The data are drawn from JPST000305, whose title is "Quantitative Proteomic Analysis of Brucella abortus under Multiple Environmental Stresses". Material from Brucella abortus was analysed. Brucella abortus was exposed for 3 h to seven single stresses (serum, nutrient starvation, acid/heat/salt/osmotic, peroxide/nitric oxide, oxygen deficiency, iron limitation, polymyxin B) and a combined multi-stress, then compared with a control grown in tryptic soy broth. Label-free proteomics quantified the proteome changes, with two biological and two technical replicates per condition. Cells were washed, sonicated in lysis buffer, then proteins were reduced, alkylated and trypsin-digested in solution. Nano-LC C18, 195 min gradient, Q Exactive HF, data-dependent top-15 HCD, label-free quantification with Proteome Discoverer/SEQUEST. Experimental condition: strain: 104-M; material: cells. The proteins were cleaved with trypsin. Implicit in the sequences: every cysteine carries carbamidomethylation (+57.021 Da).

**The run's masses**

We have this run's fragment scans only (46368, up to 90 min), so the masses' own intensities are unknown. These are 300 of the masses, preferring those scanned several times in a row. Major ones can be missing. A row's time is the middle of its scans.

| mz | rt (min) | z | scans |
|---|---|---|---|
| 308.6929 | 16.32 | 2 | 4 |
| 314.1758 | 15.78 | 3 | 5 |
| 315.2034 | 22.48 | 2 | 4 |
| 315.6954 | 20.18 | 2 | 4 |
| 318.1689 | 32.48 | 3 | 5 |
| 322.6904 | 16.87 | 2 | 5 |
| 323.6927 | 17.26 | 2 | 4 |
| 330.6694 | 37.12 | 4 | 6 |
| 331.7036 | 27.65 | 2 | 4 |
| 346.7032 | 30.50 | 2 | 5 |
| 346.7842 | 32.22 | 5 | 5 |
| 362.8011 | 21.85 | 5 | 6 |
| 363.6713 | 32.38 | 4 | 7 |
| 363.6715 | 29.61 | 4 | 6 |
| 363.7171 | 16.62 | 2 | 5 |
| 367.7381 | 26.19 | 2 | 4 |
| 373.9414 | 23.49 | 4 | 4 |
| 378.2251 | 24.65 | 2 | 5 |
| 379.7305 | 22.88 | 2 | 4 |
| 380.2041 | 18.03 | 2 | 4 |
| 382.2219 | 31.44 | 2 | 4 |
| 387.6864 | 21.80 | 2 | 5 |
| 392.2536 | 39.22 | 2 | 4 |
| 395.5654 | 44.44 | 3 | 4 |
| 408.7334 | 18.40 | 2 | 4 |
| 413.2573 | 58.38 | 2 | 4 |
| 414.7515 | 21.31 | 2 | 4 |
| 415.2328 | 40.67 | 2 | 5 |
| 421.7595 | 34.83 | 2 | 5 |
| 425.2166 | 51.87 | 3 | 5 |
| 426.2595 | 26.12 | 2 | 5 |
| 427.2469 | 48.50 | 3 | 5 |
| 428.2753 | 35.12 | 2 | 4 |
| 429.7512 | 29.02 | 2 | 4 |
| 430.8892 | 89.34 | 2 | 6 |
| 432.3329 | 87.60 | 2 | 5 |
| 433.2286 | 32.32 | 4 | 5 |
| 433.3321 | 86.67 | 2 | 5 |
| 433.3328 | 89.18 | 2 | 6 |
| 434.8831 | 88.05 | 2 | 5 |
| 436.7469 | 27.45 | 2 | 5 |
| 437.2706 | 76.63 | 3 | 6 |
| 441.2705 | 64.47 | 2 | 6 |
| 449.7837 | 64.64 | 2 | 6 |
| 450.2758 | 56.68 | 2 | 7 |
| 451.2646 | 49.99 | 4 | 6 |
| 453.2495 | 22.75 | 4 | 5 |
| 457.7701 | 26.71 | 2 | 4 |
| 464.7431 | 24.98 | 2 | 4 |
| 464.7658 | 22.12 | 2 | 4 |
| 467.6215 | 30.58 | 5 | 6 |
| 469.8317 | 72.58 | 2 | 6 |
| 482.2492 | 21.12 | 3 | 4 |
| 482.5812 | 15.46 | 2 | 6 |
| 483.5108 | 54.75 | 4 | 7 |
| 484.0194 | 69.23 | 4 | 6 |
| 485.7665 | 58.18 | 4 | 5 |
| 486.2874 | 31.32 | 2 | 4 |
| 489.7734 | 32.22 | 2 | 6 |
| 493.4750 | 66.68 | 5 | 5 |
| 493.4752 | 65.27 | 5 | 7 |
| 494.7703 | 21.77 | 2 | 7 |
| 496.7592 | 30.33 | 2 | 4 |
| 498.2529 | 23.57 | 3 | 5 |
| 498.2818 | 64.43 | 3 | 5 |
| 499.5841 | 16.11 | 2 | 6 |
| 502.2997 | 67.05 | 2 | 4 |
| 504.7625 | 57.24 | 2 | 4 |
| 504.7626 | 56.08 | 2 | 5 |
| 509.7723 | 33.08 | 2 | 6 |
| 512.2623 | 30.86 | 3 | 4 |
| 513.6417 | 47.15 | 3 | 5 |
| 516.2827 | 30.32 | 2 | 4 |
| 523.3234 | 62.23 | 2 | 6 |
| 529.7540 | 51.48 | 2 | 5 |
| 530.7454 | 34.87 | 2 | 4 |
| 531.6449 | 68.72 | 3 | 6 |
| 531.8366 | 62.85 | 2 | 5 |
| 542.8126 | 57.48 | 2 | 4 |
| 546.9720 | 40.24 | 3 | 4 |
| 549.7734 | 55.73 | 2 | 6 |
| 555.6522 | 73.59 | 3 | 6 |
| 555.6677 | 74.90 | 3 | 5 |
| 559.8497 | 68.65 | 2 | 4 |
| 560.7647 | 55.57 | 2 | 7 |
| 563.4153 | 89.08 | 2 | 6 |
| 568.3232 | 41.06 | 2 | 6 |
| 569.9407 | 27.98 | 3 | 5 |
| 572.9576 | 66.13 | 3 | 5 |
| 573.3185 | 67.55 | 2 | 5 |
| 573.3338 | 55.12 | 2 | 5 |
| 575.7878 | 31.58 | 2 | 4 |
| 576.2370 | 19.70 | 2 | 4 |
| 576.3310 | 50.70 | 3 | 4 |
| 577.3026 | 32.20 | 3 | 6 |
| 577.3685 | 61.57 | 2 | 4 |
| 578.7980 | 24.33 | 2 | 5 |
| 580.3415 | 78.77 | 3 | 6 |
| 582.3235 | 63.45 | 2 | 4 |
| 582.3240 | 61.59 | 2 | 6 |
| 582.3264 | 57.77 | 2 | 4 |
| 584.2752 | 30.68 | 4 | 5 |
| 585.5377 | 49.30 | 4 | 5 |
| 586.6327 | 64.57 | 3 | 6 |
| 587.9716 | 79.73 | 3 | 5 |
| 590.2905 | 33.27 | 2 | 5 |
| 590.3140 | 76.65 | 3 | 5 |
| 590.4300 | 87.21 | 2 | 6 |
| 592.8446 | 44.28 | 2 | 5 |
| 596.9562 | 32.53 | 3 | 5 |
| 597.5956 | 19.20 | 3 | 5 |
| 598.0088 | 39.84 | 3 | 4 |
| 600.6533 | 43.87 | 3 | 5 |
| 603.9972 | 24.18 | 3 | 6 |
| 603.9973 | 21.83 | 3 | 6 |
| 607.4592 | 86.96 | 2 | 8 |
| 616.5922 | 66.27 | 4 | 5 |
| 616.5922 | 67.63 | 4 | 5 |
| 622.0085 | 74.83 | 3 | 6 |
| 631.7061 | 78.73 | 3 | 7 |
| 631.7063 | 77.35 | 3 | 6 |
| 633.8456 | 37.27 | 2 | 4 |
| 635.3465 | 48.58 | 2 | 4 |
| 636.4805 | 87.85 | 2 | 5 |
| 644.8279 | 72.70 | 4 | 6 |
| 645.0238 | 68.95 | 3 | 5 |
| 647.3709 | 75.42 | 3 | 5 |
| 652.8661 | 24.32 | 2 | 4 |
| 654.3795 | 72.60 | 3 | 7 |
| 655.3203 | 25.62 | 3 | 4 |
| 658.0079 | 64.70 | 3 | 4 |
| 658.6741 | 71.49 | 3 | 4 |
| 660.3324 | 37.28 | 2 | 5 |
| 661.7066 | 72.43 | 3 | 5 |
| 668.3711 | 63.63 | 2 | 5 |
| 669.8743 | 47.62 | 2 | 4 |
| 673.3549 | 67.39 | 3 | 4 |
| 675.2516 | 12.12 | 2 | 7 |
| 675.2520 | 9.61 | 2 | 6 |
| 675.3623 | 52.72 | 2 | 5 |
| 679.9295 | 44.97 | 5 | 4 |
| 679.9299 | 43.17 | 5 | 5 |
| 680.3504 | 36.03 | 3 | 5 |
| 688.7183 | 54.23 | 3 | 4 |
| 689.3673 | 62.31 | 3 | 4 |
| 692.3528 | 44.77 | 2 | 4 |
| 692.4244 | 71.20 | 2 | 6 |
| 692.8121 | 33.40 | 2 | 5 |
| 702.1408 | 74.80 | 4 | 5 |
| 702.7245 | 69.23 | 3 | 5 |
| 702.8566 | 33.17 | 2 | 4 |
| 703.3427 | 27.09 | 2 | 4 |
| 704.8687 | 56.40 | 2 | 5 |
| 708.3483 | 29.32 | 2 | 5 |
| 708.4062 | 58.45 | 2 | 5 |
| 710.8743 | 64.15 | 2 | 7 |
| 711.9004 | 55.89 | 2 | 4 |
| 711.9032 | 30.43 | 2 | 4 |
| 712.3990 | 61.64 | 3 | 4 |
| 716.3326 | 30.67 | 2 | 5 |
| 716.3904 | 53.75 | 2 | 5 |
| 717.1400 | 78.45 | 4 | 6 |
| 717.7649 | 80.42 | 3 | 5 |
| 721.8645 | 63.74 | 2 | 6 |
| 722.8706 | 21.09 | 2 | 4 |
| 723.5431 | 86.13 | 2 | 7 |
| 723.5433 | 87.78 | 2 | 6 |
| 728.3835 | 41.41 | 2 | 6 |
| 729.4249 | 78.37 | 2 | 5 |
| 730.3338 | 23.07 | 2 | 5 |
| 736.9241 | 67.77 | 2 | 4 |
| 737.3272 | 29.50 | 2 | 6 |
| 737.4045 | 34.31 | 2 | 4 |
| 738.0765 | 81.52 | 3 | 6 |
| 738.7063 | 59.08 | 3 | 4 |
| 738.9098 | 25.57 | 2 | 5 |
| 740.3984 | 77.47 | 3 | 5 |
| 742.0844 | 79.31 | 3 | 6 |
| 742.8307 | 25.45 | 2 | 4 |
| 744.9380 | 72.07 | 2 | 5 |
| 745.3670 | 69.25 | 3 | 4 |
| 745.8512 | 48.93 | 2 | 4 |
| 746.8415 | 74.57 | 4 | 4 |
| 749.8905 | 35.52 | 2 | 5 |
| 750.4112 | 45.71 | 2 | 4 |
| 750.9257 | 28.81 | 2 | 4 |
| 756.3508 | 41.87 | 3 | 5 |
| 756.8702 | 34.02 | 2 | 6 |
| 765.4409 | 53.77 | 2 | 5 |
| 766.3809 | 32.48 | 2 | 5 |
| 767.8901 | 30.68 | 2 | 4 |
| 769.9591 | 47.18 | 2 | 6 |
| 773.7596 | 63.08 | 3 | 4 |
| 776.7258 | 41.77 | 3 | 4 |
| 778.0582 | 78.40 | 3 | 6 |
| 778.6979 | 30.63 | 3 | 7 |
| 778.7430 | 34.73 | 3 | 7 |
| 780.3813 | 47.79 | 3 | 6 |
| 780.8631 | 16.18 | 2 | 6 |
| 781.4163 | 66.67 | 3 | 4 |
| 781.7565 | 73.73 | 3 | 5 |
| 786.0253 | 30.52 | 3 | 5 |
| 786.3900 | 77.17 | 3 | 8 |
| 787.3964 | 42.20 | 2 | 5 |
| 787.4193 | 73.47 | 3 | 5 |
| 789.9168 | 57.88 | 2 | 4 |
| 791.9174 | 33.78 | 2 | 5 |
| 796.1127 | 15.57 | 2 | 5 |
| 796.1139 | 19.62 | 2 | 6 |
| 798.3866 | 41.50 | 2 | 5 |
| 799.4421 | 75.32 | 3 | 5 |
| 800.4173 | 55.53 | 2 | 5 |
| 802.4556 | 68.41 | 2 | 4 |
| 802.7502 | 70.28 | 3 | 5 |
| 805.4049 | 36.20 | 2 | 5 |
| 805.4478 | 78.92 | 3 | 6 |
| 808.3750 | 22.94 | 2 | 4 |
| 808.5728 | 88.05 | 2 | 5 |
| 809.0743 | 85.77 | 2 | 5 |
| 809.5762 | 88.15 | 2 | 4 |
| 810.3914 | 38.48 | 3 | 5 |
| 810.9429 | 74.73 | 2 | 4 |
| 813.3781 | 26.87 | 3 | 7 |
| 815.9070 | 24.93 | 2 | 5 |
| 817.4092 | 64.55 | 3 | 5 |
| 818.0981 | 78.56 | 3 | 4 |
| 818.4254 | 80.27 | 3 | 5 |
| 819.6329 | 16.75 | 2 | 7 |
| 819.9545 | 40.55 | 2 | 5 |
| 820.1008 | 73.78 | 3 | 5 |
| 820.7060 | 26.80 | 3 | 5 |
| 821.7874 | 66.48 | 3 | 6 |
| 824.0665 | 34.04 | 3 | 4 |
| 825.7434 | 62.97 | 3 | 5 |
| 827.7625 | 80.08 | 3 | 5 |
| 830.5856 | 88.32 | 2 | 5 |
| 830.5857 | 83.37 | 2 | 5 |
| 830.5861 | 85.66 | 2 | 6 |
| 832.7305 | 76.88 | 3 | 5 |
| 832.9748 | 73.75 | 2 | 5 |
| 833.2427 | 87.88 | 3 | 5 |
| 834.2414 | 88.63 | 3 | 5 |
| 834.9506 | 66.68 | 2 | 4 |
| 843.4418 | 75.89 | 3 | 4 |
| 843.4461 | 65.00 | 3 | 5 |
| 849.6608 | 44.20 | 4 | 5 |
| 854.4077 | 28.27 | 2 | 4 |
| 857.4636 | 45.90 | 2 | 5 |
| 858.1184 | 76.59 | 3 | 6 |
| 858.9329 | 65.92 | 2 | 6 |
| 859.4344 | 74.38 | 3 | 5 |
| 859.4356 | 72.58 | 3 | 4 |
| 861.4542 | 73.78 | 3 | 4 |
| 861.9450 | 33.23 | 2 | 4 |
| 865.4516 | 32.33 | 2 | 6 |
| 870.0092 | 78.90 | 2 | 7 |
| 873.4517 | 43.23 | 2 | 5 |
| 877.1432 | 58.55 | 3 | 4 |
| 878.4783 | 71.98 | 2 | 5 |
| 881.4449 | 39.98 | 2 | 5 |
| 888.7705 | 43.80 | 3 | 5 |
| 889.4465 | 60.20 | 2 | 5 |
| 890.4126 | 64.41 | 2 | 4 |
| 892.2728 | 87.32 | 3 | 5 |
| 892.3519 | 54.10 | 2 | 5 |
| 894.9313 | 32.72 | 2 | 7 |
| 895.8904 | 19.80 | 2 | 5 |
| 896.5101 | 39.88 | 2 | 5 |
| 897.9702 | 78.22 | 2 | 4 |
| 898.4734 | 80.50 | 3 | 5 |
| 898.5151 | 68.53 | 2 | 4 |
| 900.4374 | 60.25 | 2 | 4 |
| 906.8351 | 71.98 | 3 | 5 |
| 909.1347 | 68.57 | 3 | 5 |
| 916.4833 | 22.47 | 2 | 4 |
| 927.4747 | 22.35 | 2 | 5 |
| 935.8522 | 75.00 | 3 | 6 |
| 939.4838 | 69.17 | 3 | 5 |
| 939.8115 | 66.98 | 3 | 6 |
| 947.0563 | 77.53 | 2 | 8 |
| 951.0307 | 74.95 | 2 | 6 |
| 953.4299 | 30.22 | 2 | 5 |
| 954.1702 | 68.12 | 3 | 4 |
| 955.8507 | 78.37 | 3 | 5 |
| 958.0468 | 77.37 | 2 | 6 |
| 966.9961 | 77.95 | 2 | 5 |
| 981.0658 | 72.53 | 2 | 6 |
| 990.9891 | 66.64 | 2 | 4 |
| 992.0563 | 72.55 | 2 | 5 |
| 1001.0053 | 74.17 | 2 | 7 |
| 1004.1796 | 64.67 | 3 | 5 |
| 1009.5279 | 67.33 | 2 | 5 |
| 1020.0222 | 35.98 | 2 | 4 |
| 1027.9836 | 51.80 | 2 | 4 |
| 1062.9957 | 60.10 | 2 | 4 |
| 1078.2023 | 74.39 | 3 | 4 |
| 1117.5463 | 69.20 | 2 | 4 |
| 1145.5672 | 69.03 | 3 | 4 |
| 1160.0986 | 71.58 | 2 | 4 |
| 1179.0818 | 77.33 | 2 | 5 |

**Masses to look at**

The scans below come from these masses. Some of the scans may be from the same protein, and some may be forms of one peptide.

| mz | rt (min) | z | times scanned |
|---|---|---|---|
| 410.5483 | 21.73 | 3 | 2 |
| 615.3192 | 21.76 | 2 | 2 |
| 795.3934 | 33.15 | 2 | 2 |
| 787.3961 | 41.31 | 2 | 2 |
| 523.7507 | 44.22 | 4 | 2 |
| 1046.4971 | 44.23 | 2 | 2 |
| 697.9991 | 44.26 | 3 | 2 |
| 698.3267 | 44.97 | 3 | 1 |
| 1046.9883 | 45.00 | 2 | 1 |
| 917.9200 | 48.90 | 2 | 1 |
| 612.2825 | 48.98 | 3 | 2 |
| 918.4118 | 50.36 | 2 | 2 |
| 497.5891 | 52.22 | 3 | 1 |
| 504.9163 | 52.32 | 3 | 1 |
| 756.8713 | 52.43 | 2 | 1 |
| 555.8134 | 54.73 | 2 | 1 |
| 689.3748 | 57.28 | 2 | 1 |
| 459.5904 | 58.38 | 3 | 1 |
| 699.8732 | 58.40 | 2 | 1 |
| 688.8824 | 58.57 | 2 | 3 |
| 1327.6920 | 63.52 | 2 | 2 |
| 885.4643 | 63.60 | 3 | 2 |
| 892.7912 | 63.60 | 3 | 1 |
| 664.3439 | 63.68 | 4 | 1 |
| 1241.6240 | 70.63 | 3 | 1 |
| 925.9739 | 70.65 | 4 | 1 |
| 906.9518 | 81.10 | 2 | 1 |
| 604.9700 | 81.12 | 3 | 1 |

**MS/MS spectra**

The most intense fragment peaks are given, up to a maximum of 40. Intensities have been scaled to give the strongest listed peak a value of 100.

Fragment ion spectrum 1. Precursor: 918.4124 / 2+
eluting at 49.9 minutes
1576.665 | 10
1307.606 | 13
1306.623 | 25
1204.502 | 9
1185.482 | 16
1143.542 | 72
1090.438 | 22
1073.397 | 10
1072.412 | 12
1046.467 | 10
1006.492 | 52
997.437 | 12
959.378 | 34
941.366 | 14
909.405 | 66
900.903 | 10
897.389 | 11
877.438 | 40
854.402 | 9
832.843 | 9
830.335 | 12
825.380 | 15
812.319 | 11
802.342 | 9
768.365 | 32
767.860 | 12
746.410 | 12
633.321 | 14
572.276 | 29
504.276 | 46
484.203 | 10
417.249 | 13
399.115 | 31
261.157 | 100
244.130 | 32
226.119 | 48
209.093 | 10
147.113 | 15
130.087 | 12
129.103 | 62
Fragment annotation:
ion	m/z
y1 +K	147.113
y2 +N	261.157
y4 +GV	417.249
y5 +S	504.276
y6 +E	633.321
y7 +I	746.410
y8 +M	877.438
y9 +E	1006.492
y10 +H	1143.542
y10++	572.276
y11 +Y	1306.623
y13++ +DL	767.860
y14++ +N[Deamidated]	825.380
b7	830.335
b8 +E	959.378
y1-H2O	129.103
y1-NH3	130.087
y2-NH3	244.130
b4-H2O	399.115
b7-H2O	812.319
b8-H2O	941.366
b9-H2O	1072.412
b9-NH3	1073.397
b10-H2O	1185.482
a7	802.342
precursor-H2O++	909.405
Hits:
1. EGN[Deamidated]DLYHEMIESGVNK, 98%

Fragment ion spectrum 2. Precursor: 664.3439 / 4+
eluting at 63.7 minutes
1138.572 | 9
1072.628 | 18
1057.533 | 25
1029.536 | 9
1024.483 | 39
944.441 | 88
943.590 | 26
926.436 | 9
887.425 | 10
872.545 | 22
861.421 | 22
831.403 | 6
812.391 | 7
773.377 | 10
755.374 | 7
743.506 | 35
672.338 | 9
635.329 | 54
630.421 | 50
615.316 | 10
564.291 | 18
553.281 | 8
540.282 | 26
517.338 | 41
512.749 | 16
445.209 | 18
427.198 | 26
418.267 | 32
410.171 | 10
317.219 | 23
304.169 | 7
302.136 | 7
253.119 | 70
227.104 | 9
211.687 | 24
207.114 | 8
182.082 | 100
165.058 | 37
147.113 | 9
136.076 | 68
Fragment annotation:
ion	m/z
y1 +K	147.113
y3 +GI	317.219
y4 +T	418.267
y5 +V	517.338
y6 +L	630.421
y7 +I	743.506
y8 +E	872.545
y9 +A	943.590
y10 +E	1072.628
b5	564.291
b6 +A	635.329
b8 +PE	861.421
b9 +Y	1024.483
b9++	512.749
int(PE)	227.104
int(TEA)	302.136
imm Y	136.076
Hits:
1. AIHQNAPEYIEQSTEAEILVTGIK, 90%

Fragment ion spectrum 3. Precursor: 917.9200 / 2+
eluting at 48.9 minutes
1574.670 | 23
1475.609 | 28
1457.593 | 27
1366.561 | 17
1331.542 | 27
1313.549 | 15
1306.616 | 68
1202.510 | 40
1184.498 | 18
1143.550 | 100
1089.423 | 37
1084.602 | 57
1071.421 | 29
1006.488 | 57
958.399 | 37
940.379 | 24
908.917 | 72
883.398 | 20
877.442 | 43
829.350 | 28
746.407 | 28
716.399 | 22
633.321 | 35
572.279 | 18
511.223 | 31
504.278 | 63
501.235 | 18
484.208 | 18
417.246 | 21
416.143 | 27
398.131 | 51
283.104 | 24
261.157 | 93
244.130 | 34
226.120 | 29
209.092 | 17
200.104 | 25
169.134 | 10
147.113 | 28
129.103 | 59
Relative to scan 1, this peptide measures about 0.98 Da lighter. Shared peaks include that scan's y5, y6, y7, y8, y9, y10, y10++ and y11. Shifted by that mass: that scan's b7 to 829.350, b8 to 958.399.
Fragment annotation:
ion	m/z
y1 +K	147.113
y2 +N	261.157
y4 +GV	417.246
y5 +S	504.278
y6 +E	633.321
y7 +I	746.407
y8 +M	877.442
y9 +E	1006.488
y10 +H	1143.550
y10++	572.279
y11 +Y	1306.616
b4	416.143
b7 +LYH	829.350
b8 +E	958.399
b9 +M	1089.423
b10 +I	1202.510
b11 +E	1331.542
b13 +SG	1475.609
b14 +V	1574.670
y1-H2O	129.103
y2-NH3	244.130
b3-H2O	283.104
b4-H2O	398.131
b5-H2O	511.223
b8-H2O	940.379
b9-H2O	1071.421
b10-H2O	1184.498
b11-H2O	1313.549
b13-H2O	1457.593
precursor-H2O++	908.917
Hits:
1. EGNDLYHEMIESGVNK, 99%

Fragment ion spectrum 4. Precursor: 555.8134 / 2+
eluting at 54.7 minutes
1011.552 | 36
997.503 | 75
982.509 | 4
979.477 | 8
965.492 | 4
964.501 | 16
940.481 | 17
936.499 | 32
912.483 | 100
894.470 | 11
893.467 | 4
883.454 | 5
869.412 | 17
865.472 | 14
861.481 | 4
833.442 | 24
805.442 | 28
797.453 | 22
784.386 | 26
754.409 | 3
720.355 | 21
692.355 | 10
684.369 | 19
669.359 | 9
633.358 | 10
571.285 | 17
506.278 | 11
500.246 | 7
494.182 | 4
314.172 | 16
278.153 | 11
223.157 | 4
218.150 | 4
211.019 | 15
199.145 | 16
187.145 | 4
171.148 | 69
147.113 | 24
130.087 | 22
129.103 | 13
Fragment annotation: none
Hits: no peptide assigned

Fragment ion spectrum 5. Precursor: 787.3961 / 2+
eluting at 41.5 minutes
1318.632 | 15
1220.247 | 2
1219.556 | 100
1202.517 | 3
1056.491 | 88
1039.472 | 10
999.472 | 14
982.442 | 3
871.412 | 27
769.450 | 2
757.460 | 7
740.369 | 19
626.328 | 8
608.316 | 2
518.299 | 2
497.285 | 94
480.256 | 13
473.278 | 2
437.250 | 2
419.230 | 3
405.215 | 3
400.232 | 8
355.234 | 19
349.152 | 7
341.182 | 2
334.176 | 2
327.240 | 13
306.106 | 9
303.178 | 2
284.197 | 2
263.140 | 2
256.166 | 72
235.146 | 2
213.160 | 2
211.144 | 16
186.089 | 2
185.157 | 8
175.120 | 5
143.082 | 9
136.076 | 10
Fragment annotation:
ion	m/z
y1 +R	175.120
y3 +GA	303.178
y4 +P	400.232
y5 +P	497.285
y6 +E	626.328
y7 +N	740.369
y8 +M	871.412
y9 +Q	999.472
y10 +G	1056.491
y11 +Y	1219.556
y12 +V	1318.632
b2 +AA	143.082
b3 +L	256.166
b4 +V	355.234
b5 +Y	518.299
y5-NH3	480.256
y6-H2O	608.316
y9-NH3	982.442
y10-NH3	1039.472
a4	327.240
int(GQ)	186.089
int(LV)	213.160
int(VY-CO)	235.146
int(VY)	263.140
int(ALV)	284.197
int(YGQ)	349.152
imm Y	136.076
Hits:
1. AALVYGQMNEPPGAR, 99%

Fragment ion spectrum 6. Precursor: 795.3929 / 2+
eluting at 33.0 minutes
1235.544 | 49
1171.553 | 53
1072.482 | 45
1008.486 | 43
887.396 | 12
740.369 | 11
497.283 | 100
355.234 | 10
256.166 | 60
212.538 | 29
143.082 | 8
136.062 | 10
Compared with scan 5, this peptide measures about 15.99 Da heavier. The peaks in common include scan 5's b2, b3, b4, y5 and y7. Moved by the same mass: scan 5's y8 to 887.396, y10 to 1072.482, y11 to 1235.544.
Fragment annotation:
ion	m/z
y5	497.283
y7 +NE	740.369
y8 +M[Oxidation]	887.396
y10 +GQ	1072.482
y11 +Y	1235.544
b2 +AA	143.082
b3 +L	256.166
b4 +V	355.234
y10-CH4SO	1008.486
y11-CH4SO	1171.553
Hits:
1. AALVYGQM[Oxidation]NEPPGAR, 99%

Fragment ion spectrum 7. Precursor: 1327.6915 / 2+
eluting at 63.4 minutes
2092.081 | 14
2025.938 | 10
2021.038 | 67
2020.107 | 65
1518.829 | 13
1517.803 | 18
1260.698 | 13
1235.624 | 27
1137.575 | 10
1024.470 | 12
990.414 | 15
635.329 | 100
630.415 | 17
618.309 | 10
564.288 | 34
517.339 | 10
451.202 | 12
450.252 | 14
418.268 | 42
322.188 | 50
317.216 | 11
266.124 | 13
The same neutral mass as scan 2, at another charge and at about the same time. Shared peaks include that scan's b5, b6, b9, y3, y4, y5 and y6.
Fragment annotation:
ion	m/z
y3 +GIK	317.216
y4 +T	418.268
y5 +V	517.339
y6 +L	630.415
y12	1260.698
y14 +EQ	1517.803
y22++	1235.624
b3 +AIH	322.188
b4 +Q	450.252
b5 +N	564.288
b6 +A	635.329
b9 +PEY	1024.470
b10 +I	1137.575
b6-NH3	618.309
int(HQ)	266.124
int(HQNA)	451.202
Hits:
1. AIHQNAPEYIEQSTEAEILVTGIK, 99%

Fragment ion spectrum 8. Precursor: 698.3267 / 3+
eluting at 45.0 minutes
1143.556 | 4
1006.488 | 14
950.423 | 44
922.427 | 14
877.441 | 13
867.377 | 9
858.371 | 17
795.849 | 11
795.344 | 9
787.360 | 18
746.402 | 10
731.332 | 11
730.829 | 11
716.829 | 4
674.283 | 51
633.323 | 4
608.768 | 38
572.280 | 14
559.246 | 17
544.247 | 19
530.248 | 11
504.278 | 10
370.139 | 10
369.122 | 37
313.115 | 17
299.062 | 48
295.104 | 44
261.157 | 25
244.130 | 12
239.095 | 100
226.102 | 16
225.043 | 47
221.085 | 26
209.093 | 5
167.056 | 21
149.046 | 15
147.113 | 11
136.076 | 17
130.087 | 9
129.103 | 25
Compared with scan 1, this peptide measures about 257.15 Da heavier. Recurring here: that scan's y2, y5, y6, y7, y8, y9, y10 and y10++.
Fragment annotation:
ion	m/z
y1 +K	147.113
y2 +N	261.157
y5 +SGV	504.278
y6 +E	633.323
y7 +I	746.402
y8 +M	877.441
y9 +E	1006.488
y10 +H	1143.556
y10++	572.280
b5	559.246
b6 +D	674.283
b7 +L	787.360
b8 +Y	950.423
b9++ +H	544.247
b10++ +E	608.768
b12++ +MI	730.829
b13++ +E	795.344
b15++ +SG	867.377
y1-H2O	129.103
y1-NH3	130.087
y2-NH3	244.130
b15-H2O++	858.371
a8	922.427
imm Y	136.076
b12++ isotope	731.332
b13++ isotope	795.849
Hits:
1. TREGN[Deamidated]DLYHEMIESGVNK, 95%

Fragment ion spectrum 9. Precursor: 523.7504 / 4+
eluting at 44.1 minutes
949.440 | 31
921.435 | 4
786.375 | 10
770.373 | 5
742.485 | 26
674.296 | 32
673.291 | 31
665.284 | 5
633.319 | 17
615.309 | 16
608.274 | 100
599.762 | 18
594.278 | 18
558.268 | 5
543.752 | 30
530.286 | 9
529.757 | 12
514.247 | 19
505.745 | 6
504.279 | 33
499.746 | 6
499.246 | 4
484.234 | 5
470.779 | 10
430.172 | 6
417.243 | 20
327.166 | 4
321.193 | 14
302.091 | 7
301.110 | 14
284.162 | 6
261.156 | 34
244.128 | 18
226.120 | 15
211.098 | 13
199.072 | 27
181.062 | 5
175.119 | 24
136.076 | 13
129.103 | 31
Relative to scan 8, this peptide measures about 0.99 Da lighter. Shared peaks include scan 8's y2, y5 and y6. Moved by the same mass, divided by the ion's charge: that scan's b5 to 558.268, b6 to 673.291, b7 to 786.375, b8 to 949.440, b9++ to 543.752.
Fragment annotation:
ion	m/z
y2 +NK	261.156
y4 +GV	417.243
y5 +S	504.279
y6 +E	633.319
b5	558.268
b6 +D	673.291
b7 +L	786.375
b8 +Y	949.440
b9++ +H	543.752
b10++ +E	608.274
y1-H2O	129.103
y2-NH3	244.128
y6-H2O	615.309
b10-NH3++	599.762
b11-NH3++	665.284
int(YHE)	430.172
imm Y	136.076
Hits:
1. TREGNDLYHEMIESGVNK, 99%

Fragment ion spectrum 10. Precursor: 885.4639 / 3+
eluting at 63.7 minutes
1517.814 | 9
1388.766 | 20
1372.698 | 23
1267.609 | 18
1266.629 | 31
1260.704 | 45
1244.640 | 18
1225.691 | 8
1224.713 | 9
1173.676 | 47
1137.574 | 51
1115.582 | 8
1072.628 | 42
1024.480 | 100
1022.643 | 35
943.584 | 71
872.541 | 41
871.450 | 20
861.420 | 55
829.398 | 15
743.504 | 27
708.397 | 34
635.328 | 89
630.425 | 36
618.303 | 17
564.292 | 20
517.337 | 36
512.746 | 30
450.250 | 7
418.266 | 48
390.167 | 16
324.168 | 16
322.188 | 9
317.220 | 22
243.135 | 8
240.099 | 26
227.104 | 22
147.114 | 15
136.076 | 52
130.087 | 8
The same neutral mass as scan 7, at another charge and at about the same time. The peaks in common include scan 7's b9, b10, y3, y4, y5, y6, y12 and y14.
Fragment annotation:
ion	m/z
y1 +K	147.114
y3 +GI	317.220
y4 +T	418.266
y5 +V	517.337
y6 +L	630.425
y7 +I	743.504
y8 +E	872.541
y9 +A	943.584
y10 +E	1072.628
y11 +T	1173.676
y12 +S	1260.704
y13 +Q	1388.766
y14 +E	1517.814
b3 +AIH	322.188
b4 +Q	450.250
b5 +N	564.292
b6 +A	635.328
b8 +PE	861.420
b9 +Y	1024.480
b9++	512.746
b10 +I	1137.574
b11 +E	1266.629
y1-NH3	130.087
b6-NH3	618.303
int(PE)	227.104
int(IE)	243.135
int(PEY)	390.167
imm Y	136.076
Hits:
1. AIHQNAPEYIEQSTEAEILVTGIK, 99%

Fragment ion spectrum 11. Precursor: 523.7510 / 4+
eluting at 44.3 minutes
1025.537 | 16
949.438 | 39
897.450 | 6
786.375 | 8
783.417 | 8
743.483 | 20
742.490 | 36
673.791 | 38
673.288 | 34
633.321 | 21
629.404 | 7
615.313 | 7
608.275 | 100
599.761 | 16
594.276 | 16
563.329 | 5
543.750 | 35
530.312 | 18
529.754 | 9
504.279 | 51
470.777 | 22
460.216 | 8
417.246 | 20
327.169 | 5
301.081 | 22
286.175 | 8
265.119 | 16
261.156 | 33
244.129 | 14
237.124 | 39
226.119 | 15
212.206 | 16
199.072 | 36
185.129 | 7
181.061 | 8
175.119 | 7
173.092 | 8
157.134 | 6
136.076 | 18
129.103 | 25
The same precursor as scan 9 and at about the same time. Recurring here: scan 9's b7, b8, b9++, b10++, y2, y4, y5 and y6.
Fragment annotation:
ion	m/z
y2 +NK	261.156
y4 +GV	417.246
y5 +S	504.279
y6 +E	633.321
b6	673.288
b7 +L	786.375
b8 +Y	949.438
b9++ +H	543.750
b10++ +E	608.275
b11++ +M	673.791
y1-H2O	129.103
y2-NH3	244.129
y6-H2O	615.313
b10-NH3++	599.761
imm Y	136.076
Hits:
1. TREGNDLYHEMIESGVNK, 99%

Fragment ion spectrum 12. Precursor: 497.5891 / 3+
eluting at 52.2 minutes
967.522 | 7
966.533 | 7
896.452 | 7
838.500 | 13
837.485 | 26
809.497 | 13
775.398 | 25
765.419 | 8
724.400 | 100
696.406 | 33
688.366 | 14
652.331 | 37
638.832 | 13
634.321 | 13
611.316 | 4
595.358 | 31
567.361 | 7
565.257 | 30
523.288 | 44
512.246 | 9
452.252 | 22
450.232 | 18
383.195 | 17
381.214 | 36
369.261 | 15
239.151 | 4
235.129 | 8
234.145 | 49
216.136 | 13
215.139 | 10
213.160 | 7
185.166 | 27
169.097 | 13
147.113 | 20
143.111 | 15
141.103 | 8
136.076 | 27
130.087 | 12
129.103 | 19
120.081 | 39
Fragment annotation:
ion	m/z
y4	450.232
y5 +D	565.257
y7 +PL	775.398
imm Y	136.076
Hits:
1. GIYPAVDPLDSTSR, 60%
2. another sequence or form, 40%
Likely also present: LVRPEELEAAFSK, 3+, precursor 496.94. Ions: y1 147.113, b2 213.160, y2 234.145, b3 369.261, y3 381.214, y4 452.252, y5 523.288, b5 595.358, y6 652.331, b6 724.400, y7 765.419, b7 837.485

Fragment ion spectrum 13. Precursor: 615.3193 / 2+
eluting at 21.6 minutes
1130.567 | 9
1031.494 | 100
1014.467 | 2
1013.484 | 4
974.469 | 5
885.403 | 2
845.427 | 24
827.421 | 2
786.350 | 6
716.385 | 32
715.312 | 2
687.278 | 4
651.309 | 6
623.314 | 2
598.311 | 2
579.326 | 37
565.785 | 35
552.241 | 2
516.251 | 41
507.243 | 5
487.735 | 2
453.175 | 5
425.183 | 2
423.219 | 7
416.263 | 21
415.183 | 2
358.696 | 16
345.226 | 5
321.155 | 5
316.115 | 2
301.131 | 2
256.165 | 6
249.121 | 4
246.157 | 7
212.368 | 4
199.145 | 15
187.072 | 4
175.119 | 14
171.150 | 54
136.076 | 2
Fragment annotation:
ion	m/z
y1 +R	175.119
y2 +A	246.157
y3 +V	345.226
y4 +A	416.263
y5 +Y	579.326
y6 +H	716.385
y6++	358.696
y7 +E	845.427
y7++	423.219
y8 +E	974.469
y8++	487.735
y9 +G	1031.494
y9++	516.251
y10 +V	1130.567
y10++	565.785
b2 +VV	199.145
b3 +G	256.165
b6 +EEH	651.309
b8 +YA	885.403
y7-H2O	827.421
y9-H2O	1013.484
y9-NH3	1014.467
y9-H2O++	507.243
a2	171.150
a6	623.314
int(GE)	187.072
int(HY)	301.131
int(GEE)	316.115
int(VGEE)	415.183
int(GEEH)	453.175
imm Y	136.076
Hits:
1. VVGEEHYAVAR, 99%

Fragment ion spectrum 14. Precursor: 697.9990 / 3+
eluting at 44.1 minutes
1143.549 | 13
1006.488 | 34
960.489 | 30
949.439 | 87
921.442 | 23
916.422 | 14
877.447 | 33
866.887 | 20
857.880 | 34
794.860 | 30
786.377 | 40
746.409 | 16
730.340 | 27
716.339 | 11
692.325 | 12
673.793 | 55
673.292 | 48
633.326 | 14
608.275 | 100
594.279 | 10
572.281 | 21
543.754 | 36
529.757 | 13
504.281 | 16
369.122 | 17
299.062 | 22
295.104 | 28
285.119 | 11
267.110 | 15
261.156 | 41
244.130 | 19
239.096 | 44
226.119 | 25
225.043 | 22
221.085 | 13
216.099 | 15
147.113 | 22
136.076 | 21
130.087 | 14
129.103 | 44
The same neutral mass as scan 11, in a different charge state and at about the same time. Recurring here: scan 11's b7, b8, b9++, b10++, b11++, y2, y5 and y6.
Fragment annotation:
ion	m/z
y1 +K	147.113
y2 +N	261.156
y5 +SGV	504.281
y6 +E	633.326
y7 +I	746.409
y8 +M	877.447
y9 +E	1006.488
y10 +H	1143.549
y10++	572.281
b6	673.292
b7 +L	786.377
b8 +Y	949.439
b9++ +H	543.754
b10++ +E	608.275
b11++ +M	673.793
b12++ +I	730.340
b13++ +E	794.860
b15++ +SG	866.887
b16++ +V	916.422
y1-H2O	129.103
y1-NH3	130.087
y2-NH3	244.130
b15-H2O++	857.880
a8	921.442
precursor-NH3+++	692.325
int(HE)	267.110
imm Y	136.076
Hits:
1. TREGNDLYHEMIESGVNK, 99%

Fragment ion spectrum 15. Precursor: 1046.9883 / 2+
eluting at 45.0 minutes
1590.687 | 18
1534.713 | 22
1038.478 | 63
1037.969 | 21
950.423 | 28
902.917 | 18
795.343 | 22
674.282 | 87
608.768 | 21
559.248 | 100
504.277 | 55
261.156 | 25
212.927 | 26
The same neutral mass as scan 8, at another charge and at about the same time. Shared peaks include scan 8's b5, b6, b8, b10++, b13++, y2 and y5.
Fragment annotation:
ion	m/z
y2 +NK	261.156
y5 +SGV	504.277
y13	1534.713
b5	559.248
b6 +D	674.282
b8 +LY	950.423
b10++ +HE	608.768
b13++ +MIE	795.343
precursor-H2O++	1037.969
precursor-NH3++	1038.478
Hits:
1. TREGN[Deamidated]DLYHEMIESGVNK, 90%

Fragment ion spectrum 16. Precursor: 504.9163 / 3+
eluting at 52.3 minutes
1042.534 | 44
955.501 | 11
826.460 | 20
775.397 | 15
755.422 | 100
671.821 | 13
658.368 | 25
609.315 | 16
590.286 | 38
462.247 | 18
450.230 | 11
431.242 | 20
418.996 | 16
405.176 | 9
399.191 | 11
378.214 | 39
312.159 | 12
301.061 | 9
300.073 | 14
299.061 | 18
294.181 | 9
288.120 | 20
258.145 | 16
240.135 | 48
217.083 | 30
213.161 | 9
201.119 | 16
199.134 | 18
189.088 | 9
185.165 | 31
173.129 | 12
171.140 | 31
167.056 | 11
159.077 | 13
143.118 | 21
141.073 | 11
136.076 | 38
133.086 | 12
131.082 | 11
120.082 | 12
Fragment annotation:
ion	m/z
y4	450.230
y7 +PLD	775.397
y11++	590.286
y12++ +Y	671.821
a2	143.118
imm Y	136.076
Hits:
1. GIYPAVDPLDSTSR with a sodium ion in place of a proton (+21.982 Da) (unlocalised), 40%
2. another sequence or form, 60%

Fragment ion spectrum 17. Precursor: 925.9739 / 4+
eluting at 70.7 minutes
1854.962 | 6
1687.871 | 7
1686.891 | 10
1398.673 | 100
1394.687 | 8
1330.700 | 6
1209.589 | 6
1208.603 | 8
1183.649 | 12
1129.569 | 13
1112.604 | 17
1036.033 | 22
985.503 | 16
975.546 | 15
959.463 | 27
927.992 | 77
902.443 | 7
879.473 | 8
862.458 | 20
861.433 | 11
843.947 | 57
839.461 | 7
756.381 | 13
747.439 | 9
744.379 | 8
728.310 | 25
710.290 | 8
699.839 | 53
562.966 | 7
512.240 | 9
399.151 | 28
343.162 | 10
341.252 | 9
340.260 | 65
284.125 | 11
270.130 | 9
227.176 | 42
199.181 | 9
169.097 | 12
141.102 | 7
Fragment annotation:
ion	m/z
y7	747.439
y8 +D	862.458
y9 +L	975.546
y10 +H	1112.604
y11 +A	1183.649
y12 +F	1330.700
y16	1686.891
y16++	843.947
y16+++	562.966
y17++ +A	879.473
y18 +P	1854.962
y18++	927.992
y19++ +D	985.503
y20++ +T	1036.033
y25+++	861.433
b8	744.379
b9-H2O	839.461
int(PAD)	284.125
int(PADD)	399.151
int(PADDL)	512.240
Hits:
1. GSITSVQAIYVPADDLTDPAPATSFAHLDATTVLSR, 90%
Likely also present: LLLLPGDGIGPEAMAEVR, 2+, precursor 926.01. Ions: b2 227.176, b3 340.260, y8 902.443, y9 959.463, y11 1129.569, y14 1398.673

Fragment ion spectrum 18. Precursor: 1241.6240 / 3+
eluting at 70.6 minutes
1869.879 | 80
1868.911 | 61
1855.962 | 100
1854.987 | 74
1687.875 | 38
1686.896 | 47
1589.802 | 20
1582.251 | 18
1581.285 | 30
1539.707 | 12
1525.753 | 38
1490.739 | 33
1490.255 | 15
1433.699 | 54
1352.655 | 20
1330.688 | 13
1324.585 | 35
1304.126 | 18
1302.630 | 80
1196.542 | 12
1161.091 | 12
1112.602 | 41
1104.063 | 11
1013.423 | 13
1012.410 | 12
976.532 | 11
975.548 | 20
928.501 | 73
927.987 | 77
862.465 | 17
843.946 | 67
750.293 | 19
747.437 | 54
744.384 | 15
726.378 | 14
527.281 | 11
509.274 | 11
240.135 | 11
Fragment annotation:
ion	m/z
y7	747.437
y8 +D	862.465
y9 +L	975.548
y10 +H	1112.602
y12 +FA	1330.688
y15 +ATS	1589.802
y16 +P	1686.896
y16++	843.946
y18 +PA	1854.987
y18++	927.987
y22++	1161.091
y25++ +PAD	1302.630
y27++ +YV	1433.699
y28++ +I	1490.255
y29++ +A	1525.753
b8	744.384
b15	1539.707
b18 +LTD	1868.911
y30-NH3++	1581.285
b3-H2O	240.135
b6-H2O	527.281
b8-H2O	726.378
Hits:
1. GSITSVQAIYVPADDLTDPAPATSFAHLDATTVLSR with a sodium ion in place of a proton (+21.982 Da) (unlocalised), 40%
2. another sequence or form, 60%

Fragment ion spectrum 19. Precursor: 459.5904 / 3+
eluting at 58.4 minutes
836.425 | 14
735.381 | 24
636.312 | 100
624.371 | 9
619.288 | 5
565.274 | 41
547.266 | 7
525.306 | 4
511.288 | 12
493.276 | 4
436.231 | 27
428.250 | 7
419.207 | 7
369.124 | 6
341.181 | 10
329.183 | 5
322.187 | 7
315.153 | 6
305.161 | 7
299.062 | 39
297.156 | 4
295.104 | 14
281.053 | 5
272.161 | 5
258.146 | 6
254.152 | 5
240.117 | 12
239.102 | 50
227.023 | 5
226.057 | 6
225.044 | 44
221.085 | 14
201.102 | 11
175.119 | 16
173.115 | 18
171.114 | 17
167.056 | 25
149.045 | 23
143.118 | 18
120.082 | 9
Fragment annotation:
ion	m/z
y1 +R	175.119
y2 +F	322.187
y3 +N	436.231
y4 +E	565.274
y5 +A	636.312
y6 +V	735.381
y7 +T	836.425
b2 +VA	171.114
b5 +LSG	428.250
y2-NH3	305.161
y3-NH3	419.207
y4-H2O	547.266
y5-NH3	619.288
b7-H2O	624.371
a2	143.118
int(ALS-H2O)	254.152
int(LSG)	258.146
int(ALS)	272.161
int(ALSG)	329.183
imm F	120.082
Hits:
1. VALSGLTVAENFR, 99%

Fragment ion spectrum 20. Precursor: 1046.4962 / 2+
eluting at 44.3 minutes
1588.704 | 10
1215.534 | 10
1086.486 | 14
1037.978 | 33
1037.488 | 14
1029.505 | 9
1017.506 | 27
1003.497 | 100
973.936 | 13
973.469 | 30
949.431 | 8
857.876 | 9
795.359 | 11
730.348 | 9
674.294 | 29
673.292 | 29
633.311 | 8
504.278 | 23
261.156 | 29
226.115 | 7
Same neutral mass as scan 14, at another charge and at about the same time. Shared peaks include that scan's b6, b8, b12++, y2, y5 and y6.
Fragment annotation:
ion	m/z
y2 +NK	261.156
y5 +SGV	504.278
y6 +E	633.311
b6	673.292
b8 +LY	949.431
b9 +H	1086.486
b10 +E	1215.534
b12++ +MI	730.348
b13 +E	1588.704
b15-H2O++	857.876
precursor-H2O++	1037.488
precursor-NH3++	1037.978
Hits:
1. TREGNDLYHEMIESGVNK, 90%

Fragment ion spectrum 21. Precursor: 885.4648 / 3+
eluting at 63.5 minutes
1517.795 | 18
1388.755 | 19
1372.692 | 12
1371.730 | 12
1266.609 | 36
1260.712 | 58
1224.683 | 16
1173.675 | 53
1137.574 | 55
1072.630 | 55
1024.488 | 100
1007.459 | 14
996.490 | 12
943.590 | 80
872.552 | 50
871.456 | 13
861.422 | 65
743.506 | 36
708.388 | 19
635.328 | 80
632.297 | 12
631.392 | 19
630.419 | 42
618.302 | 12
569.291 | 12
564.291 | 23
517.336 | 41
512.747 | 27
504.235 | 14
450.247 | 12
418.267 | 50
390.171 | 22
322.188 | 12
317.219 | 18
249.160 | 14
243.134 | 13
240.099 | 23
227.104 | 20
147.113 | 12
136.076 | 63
The same precursor as scan 10 and at about the same time. Shared peaks include scan 10's y7, y8, y9, y10, y11, y12, y13 and y14.
Fragment annotation:
ion	m/z
y1 +K	147.113
y3 +GI	317.219
y4 +T	418.267
y5 +V	517.336
y6 +L	630.419
y7 +I	743.506
y8 +E	872.552
y9 +A	943.590
y10 +E	1072.630
y11 +T	1173.675
y12 +S	1260.712
y13 +Q	1388.755
y14 +E	1517.795
b3 +AIH	322.188
b4 +Q	450.247
b5 +N	564.291
b6 +A	635.328
b8 +PE	861.422
b9 +Y	1024.488
b9++	512.747
b10 +I	1137.574
b10++	569.291
b11 +E	1266.609
y13-NH3	1371.730
b6-NH3	618.302
b9-NH3	1007.459
b9-NH3++	504.235
a9	996.490
int(PE)	227.104
int(IE)	243.134
int(PEYIE)	632.297
imm Y	136.076
Hits:
1. AIHQNAPEYIEQSTEAEILVTGIK, 99%

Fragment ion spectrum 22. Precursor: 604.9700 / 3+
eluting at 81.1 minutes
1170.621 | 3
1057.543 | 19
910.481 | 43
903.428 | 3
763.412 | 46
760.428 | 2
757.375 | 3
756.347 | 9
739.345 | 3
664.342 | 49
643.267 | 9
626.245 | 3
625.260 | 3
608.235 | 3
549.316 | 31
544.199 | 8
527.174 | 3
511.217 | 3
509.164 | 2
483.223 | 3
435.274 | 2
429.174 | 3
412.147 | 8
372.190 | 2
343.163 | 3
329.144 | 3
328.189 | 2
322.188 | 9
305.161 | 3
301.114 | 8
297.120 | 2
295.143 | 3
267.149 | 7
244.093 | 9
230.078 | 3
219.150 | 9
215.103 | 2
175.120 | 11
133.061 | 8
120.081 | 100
Fragment annotation:
ion	m/z
y1 +R	175.120
y2 +F	322.188
y3 +I	435.274
y4 +N	549.316
y5 +D	664.342
y6 +V	763.412
y7 +F	910.481
y8 +F	1057.543
y9 +L	1170.621
b2 +DQ	244.093
b3 +G	301.114
b4 +Q	429.174
b5 +D	544.199
b6 +V	643.267
b7 +L	756.347
b8 +F	903.428
y2-NH3	305.161
b4-NH3	412.147
b5-NH3	527.174
b6-H2O	625.260
b6-NH3	626.245
int(DV)	215.103
int(DN)	230.078
int(FF-CO)	267.149
int(FF)	295.143
int(DVL)	328.189
int(VDN)	329.144
int(QDV)	343.163
imm F	120.081
Hits:
1. DQGQDVLFFVDNIFR, 99%

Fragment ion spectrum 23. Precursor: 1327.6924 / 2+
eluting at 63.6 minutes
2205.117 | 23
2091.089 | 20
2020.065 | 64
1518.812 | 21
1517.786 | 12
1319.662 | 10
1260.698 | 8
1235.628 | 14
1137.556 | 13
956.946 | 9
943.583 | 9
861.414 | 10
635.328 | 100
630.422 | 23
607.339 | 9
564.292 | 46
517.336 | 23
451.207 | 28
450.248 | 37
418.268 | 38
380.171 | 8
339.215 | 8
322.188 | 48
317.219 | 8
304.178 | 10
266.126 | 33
The same neutral mass as scan 10, at another charge and at about the same time. Shared peaks include scan 10's b8, b10, y3, y4, y5, y6, y9 and y12.
Fragment annotation:
ion	m/z
y3 +GIK	317.219
y4 +T	418.268
y5 +V	517.336
y6 +L	630.422
y9 +AEI	943.583
y12 +STE	1260.698
y18	2020.065
y19 +A	2091.089
y20 +N	2205.117
y22++ +HQ	1235.628
b3 +AIH	322.188
b4 +Q	450.248
b5 +N	564.292
b6 +A	635.328
b8 +PE	861.414
b10 +YI	1137.556
b3-H2O	304.178
int(HQ)	266.126
int(HQN)	380.171
int(HQNA)	451.207
Hits:
1. AIHQNAPEYIEQSTEAEILVTGIK, 99%

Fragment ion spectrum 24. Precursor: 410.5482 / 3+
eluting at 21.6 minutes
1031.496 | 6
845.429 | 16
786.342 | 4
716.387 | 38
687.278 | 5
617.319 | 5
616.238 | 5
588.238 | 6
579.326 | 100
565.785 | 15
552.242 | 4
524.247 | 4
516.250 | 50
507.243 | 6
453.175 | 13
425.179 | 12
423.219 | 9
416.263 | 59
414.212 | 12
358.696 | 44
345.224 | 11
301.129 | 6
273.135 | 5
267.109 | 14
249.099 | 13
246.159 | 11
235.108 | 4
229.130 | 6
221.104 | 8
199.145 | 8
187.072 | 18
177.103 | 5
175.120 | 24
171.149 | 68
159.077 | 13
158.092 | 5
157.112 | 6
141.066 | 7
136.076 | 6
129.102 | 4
Same neutral mass as scan 13, at another charge and at about the same time. The peaks in common include that scan's y5, y6, y6++, y7, y7++, y9, y9++ and y10++.
Fragment annotation:
ion	m/z
y1 +R	175.120
y2 +A	246.159
y3 +V	345.224
y4 +A	416.263
y5 +Y	579.326
y6 +H	716.387
y6++	358.696
y7 +E	845.429
y7++	423.219
y9 +GE	1031.496
y9++	516.250
y10++ +V	565.785
b2 +VV	199.145
y1-NH3	158.092
y2-NH3	229.130
y7-H2O++	414.212
y9-H2O++	507.243
a2	171.149
int(GE-CO)	159.077
int(GE)	187.072
int(YA)	235.108
int(EH-H2O)	249.099
int(EH)	267.109
int(HY-CO)	273.135
int(HY)	301.129
int(GEEH)	453.175
imm Y	136.076
Hits:
1. VVGEEHYAVAR, 99%

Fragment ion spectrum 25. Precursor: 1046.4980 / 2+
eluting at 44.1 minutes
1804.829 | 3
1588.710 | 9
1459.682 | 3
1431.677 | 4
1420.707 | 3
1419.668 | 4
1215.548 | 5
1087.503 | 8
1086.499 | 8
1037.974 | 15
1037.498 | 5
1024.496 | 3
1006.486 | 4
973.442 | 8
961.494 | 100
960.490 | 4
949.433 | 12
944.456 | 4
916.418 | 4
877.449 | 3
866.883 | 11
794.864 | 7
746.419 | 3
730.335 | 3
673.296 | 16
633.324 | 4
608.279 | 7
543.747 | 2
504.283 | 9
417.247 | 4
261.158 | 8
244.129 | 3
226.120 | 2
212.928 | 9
Same precursor as scan 20 and at about the same time. Shared peaks include that scan's b8, b9, b10, b12++, b13, y2, y5 and y6.
Fragment annotation:
ion	m/z
y2 +NK	261.158
y4 +GV	417.247
y5 +S	504.283
y6 +E	633.324
y8 +MI	877.449
y9 +E	1006.486
y12 +LYH	1419.668
b6	673.296
b8 +LY	949.433
b9 +H	1086.499
b9++	543.747
b10 +E	1215.548
b10++	608.279
b12 +MI	1459.682
b12++	730.335
b13 +E	1588.710
b13++	794.864
b15++ +SG	866.883
b16++ +V	916.418
b17++ +N	973.442
y2-NH3	244.129
a12	1431.677
precursor-H2O++	1037.498
precursor-NH3++	1037.974
b9 isotope	1087.503
Hits:
1. TREGNDLYHEMIESGVNK, 99%

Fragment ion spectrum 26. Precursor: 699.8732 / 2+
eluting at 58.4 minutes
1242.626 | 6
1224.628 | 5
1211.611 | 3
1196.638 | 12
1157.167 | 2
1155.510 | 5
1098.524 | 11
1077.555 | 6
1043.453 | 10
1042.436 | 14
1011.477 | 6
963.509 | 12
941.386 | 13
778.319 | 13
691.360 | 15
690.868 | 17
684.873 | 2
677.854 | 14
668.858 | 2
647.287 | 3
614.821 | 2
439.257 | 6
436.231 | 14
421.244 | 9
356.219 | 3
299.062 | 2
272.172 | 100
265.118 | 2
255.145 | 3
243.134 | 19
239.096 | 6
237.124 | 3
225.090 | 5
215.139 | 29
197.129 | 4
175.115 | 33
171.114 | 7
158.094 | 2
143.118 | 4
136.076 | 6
Fragment annotation: none
Hits: no confident match

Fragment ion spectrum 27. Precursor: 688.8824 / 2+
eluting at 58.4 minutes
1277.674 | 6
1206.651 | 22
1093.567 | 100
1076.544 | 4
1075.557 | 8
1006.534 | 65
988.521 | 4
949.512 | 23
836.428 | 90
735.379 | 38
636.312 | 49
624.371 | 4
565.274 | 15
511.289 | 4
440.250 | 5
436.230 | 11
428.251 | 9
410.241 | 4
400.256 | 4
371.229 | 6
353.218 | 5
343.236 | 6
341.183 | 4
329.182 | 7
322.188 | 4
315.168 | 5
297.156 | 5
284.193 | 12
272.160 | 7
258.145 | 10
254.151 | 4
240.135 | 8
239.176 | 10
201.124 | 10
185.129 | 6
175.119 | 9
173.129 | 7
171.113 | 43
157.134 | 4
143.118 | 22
The same neutral mass as scan 19, in a different charge state and at about the same time. Shared peaks include scan 19's b5, y1, y2, y3, y4, y5, y6 and y7.
Fragment annotation:
ion	m/z
y1 +R	175.119
y2 +F	322.188
y3 +N	436.230
y4 +E	565.274
y5 +A	636.312
y6 +V	735.379
y7 +T	836.428
y8 +L	949.512
y9 +G	1006.534
y10 +S	1093.567
y11 +L	1206.651
b2 +VA	171.113
b4 +LS	371.229
b5 +G	428.251
y9-H2O	988.521
y10-H2O	1075.557
y10-NH3	1076.544
b4-H2O	353.218
b5-H2O	410.241
b7-H2O	624.371
a2	143.118
a4	343.236
a5	400.256
int(AL-CO)	157.134
int(LS-CO)	173.129
int(AL)	185.129
int(LS)	201.124
int(LSG-H2O)	240.135
int(ALS-H2O)	254.151
int(LSG)	258.145
int(ALS)	272.160
int(ALSG)	329.182
Hits:
1. VALSGLTVAENFR, 99%

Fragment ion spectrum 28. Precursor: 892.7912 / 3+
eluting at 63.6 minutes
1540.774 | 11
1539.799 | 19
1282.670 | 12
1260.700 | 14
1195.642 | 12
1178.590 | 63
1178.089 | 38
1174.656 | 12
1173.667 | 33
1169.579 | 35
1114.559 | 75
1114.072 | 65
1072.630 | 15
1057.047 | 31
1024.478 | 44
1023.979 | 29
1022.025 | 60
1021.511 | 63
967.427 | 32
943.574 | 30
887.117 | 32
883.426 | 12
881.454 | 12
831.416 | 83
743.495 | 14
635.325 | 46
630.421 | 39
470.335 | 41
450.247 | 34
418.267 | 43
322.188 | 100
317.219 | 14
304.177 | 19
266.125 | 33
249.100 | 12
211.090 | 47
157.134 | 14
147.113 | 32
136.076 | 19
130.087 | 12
Compared with scan 21, the neutral mass is about 21.98 Da heavier. Recurring here: scan 21's y3, y4, y6, y7, y9, y10, y11 and y12. Moved by the same mass: that scan's y14 to 1539.799.
Fragment annotation:
ion	m/z
y1 +K	147.113
y3 +GI	317.219
y4 +T	418.267
y6 +LV	630.421
y7 +I	743.495
y9 +AE	943.574
y10 +E	1072.630
y11 +T	1173.667
y12 +S	1260.700
y14 +E[Cation:Na]Q	1539.799
y18++	1021.511
y19++ +A	1057.047
y20++ +N	1114.072
y21++ +Q	1178.089
y22+++ +H	831.416
b3 +AIH	322.188
b4 +Q	450.247
b6 +NA	635.325
b9 +PEY	1024.478
b17++	967.427
b18++ +I	1023.979
y1-NH3	130.087
y21-NH3++	1169.579
b3-H2O	304.177
a2	157.134
precursor-NH3+++	887.117
int(HQ)	266.125
imm Y	136.076
y21++ isotope	1178.590
Hits:
1. AIHQNAPEYIEQSTEAEILVTGIK, carrying a sodium ion in place of a proton (+21.982 Da) at an undetermined site, 90%

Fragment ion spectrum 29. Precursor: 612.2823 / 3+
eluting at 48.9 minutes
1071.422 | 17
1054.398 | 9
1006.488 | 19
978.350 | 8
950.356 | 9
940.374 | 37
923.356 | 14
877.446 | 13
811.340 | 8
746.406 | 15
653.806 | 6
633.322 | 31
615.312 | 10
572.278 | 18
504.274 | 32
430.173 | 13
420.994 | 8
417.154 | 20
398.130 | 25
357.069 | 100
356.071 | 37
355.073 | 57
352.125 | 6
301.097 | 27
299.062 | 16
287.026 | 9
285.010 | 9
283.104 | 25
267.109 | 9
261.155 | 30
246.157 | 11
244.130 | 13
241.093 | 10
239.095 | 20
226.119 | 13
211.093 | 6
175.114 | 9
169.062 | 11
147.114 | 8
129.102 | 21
The same neutral mass as scan 3, at another charge and at about the same time. Recurring here: that scan's y1, y2, y5, y6, y7, y8, y9 and y10++.
Fragment annotation:
ion	m/z
y1 +K	147.114
y2 +N	261.155
y5 +SGV	504.274
y6 +E	633.322
y7 +I	746.406
y8 +M	877.446
y9 +E	1006.488
y10++ +H	572.278
y11++ +Y	653.806
y1-H2O	129.102
y2-NH3	244.130
y6-H2O	615.312
b2-H2O	169.062
b3-H2O	283.104
b4-H2O	398.130
b7-H2O	811.340
b8-H2O	940.374
b9-H2O	1071.422
int(HE)	267.109
int(YHE)	430.173
Hits:
1. EGNDLYHEMIESGVNK, 99%

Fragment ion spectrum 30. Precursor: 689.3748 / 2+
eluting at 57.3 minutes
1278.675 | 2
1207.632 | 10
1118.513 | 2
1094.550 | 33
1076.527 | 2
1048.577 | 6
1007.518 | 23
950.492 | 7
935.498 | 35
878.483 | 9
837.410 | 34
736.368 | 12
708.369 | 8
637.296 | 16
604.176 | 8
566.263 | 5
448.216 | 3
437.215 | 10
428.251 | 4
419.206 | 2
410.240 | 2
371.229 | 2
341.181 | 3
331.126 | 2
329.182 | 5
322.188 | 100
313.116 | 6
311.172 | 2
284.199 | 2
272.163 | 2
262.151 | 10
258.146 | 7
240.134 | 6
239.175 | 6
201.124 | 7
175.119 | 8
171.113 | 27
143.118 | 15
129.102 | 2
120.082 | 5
Relative to scan 27, this peptide measures about 0.98 Da heavier. Recurring here: scan 27's b2, b4, b5, y1 and y2. Shifted by that mass: scan 27's y3 to 437.215, y4 to 566.263, y5 to 637.296, y6 to 736.368, y7 to 837.410.
Fragment annotation:
ion	m/z
y1 +R	175.119
y2 +F	322.188
y3 +N[Deamidated]	437.215
y4 +E	566.263
y5 +A	637.296
y6 +V	736.368
y7 +T	837.410
y7++	419.206
y8 +L	950.492
y9 +G	1007.518
y10 +S	1094.550
y11 +L	1207.632
y12 +A	1278.675
b2 +VA	171.113
b3 +L	284.199
b4 +S	371.229
b5 +G	428.251
y10-H2O	1076.527
b5-H2O	410.240
a2	143.118
int(LS)	201.124
int(LSG-H2O)	240.134
int(LSG)	258.146
int(ALS)	272.163
int(ALSG)	329.182
imm F	120.082
Hits:
1. VALSGLTVAEN[Deamidated]FR, 99%

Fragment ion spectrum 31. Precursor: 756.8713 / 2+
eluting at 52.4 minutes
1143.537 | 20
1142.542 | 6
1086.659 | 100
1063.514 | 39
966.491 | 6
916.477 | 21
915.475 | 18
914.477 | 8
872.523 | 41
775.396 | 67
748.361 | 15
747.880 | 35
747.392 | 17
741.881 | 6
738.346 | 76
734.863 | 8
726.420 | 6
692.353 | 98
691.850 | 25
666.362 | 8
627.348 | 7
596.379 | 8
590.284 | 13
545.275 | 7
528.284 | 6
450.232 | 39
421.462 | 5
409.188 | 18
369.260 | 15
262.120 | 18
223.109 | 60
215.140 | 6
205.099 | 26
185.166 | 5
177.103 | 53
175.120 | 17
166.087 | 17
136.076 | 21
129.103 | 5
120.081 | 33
Fragment annotation:
ion	m/z
y1 +R	175.120
y4 +STS	450.232
y7 +PLD	775.396
y11++	590.284
b7	738.346
b10 +PLD	1063.514
precursor-NH3++	748.361
imm Y	136.076
Hits:
1. GIYPAVDPLDSTSR, carrying a sodium ion in place of a proton (+21.982 Da) at an undetermined site, 30%
2. another sequence or form, 70%

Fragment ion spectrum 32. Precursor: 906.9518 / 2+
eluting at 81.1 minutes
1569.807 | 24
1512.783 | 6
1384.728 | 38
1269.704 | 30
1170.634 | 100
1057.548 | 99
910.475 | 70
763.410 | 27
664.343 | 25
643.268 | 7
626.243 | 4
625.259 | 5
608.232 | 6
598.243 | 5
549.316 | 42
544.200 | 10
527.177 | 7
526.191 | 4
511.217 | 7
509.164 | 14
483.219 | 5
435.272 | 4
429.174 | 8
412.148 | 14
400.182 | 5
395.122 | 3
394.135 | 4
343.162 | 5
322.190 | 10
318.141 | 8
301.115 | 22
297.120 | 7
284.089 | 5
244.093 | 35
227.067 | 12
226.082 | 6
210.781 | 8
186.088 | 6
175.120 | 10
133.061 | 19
The same neutral mass as scan 22, at another charge and at about the same time. Recurring here: that scan's y2, y3, y4, y5, y6, y7, y8 and y9.
Fragment annotation:
ion	m/z
y1 +R	175.120
y2 +F	322.190
y3 +I	435.272
y4 +N	549.316
y5 +D	664.343
y6 +V	763.410
y7 +F	910.475
y8 +F	1057.548
y9 +L	1170.634
y10 +V	1269.704
y11 +D	1384.728
y12 +Q	1512.783
y13 +G	1569.807
b2 +DQ	244.093
b3 +G	301.115
b4 +Q	429.174
b5 +D	544.200
b6 +V	643.268
b2-H2O	226.082
b2-NH3	227.067
b3-NH3	284.089
b4-NH3	412.148
b5-H2O	526.191
b5-NH3	527.177
b6-H2O	625.259
b6-NH3	626.243
int(QG)	186.088
int(QDV)	343.162
int(GQDV)	400.182
Hits:
1. DQGQDVLFFVDNIFR, 99%

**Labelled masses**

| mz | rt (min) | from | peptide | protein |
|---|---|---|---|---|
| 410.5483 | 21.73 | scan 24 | VVGEEHYAVAR | atpD |
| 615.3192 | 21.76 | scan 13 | VVGEEHYAVAR | atpD |
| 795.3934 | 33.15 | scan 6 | AALVYGQM[Oxidation]NEPPGAR | atpD |
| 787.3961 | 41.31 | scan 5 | AALVYGQMNEPPGAR | atpD |
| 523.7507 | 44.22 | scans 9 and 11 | TREGNDLYHEMIESGVNK | atpD |
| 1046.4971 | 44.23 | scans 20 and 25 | TREGNDLYHEMIESGVNK | atpD |
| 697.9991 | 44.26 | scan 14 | TREGNDLYHEMIESGVNK | atpD |
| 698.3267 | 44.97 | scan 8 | TREGN[Deamidated]DLYHEMIESGVNK | atpD |
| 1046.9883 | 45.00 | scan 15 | TREGN[Deamidated]DLYHEMIESGVNK | atpD |
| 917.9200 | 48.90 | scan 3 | EGNDLYHEMIESGVNK | atpD |
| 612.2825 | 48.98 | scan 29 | EGNDLYHEMIESGVNK | atpD |
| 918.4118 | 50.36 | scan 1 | EGN[Deamidated]DLYHEMIESGVNK | atpD |
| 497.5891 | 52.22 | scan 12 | GIYPAVDPLDSTSR (uncertain) | atpD, if the peptide is right |
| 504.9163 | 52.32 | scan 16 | GIYPAVDPLDSTSR and a sodium ion in place of a proton (+21.982 Da), position not fixed by the fragments (only a guess) | atpD, if the peptide is right |
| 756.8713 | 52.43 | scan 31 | GIYPAVDPLDSTSR and a sodium ion in place of a proton (+21.982 Da), position not fixed by the fragments (only a guess) | atpD, if the peptide is right |
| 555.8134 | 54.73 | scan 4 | unknown | - |
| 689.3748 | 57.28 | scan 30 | VALSGLTVAEN[Deamidated]FR | atpD |
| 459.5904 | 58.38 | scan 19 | VALSGLTVAENFR | atpD |
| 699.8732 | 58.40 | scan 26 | unknown | - |
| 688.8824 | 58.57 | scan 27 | VALSGLTVAENFR | atpD |
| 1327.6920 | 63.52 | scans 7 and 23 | AIHQNAPEYIEQSTEAEILVTGIK | atpD |
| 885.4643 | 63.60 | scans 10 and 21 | AIHQNAPEYIEQSTEAEILVTGIK | atpD |
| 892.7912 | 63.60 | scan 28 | AIHQNAPEYIEQSTEAEILVTGIK, carrying a sodium ion in place of a proton (+21.982 Da) at an undetermined site | atpD |
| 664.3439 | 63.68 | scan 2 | AIHQNAPEYIEQSTEAEILVTGIK | atpD |
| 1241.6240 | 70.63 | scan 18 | GSITSVQAIYVPADDLTDPAPATSFAHLDATTVLSR, carrying a sodium ion in place of a proton (+21.982 Da) at an undetermined site (only a guess) | atpD, if the peptide is right |
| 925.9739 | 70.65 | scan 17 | GSITSVQAIYVPADDLTDPAPATSFAHLDATTVLSR | atpD |
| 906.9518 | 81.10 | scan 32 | DQGQDVLFFVDNIFR | atpD |
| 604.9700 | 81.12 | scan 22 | DQGQDVLFFVDNIFR | atpD |

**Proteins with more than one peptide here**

- Scans 1, 2, 3, 5, 6, 7, 8, 9, 10, 11, 13, 14, 15, 17, 19, 20, 21, 22, 23, 24, 25, 27, 28, 29, 30 and 32: 8 peptides of ATP synthase subunit beta (atpD, Q57B88). These scans cover residues 158-181, 233-250, 259-273, 276-303, 345-380 and 405-415 of its 521 residues. Scans 12, 16, 18 and 31 may belong here too.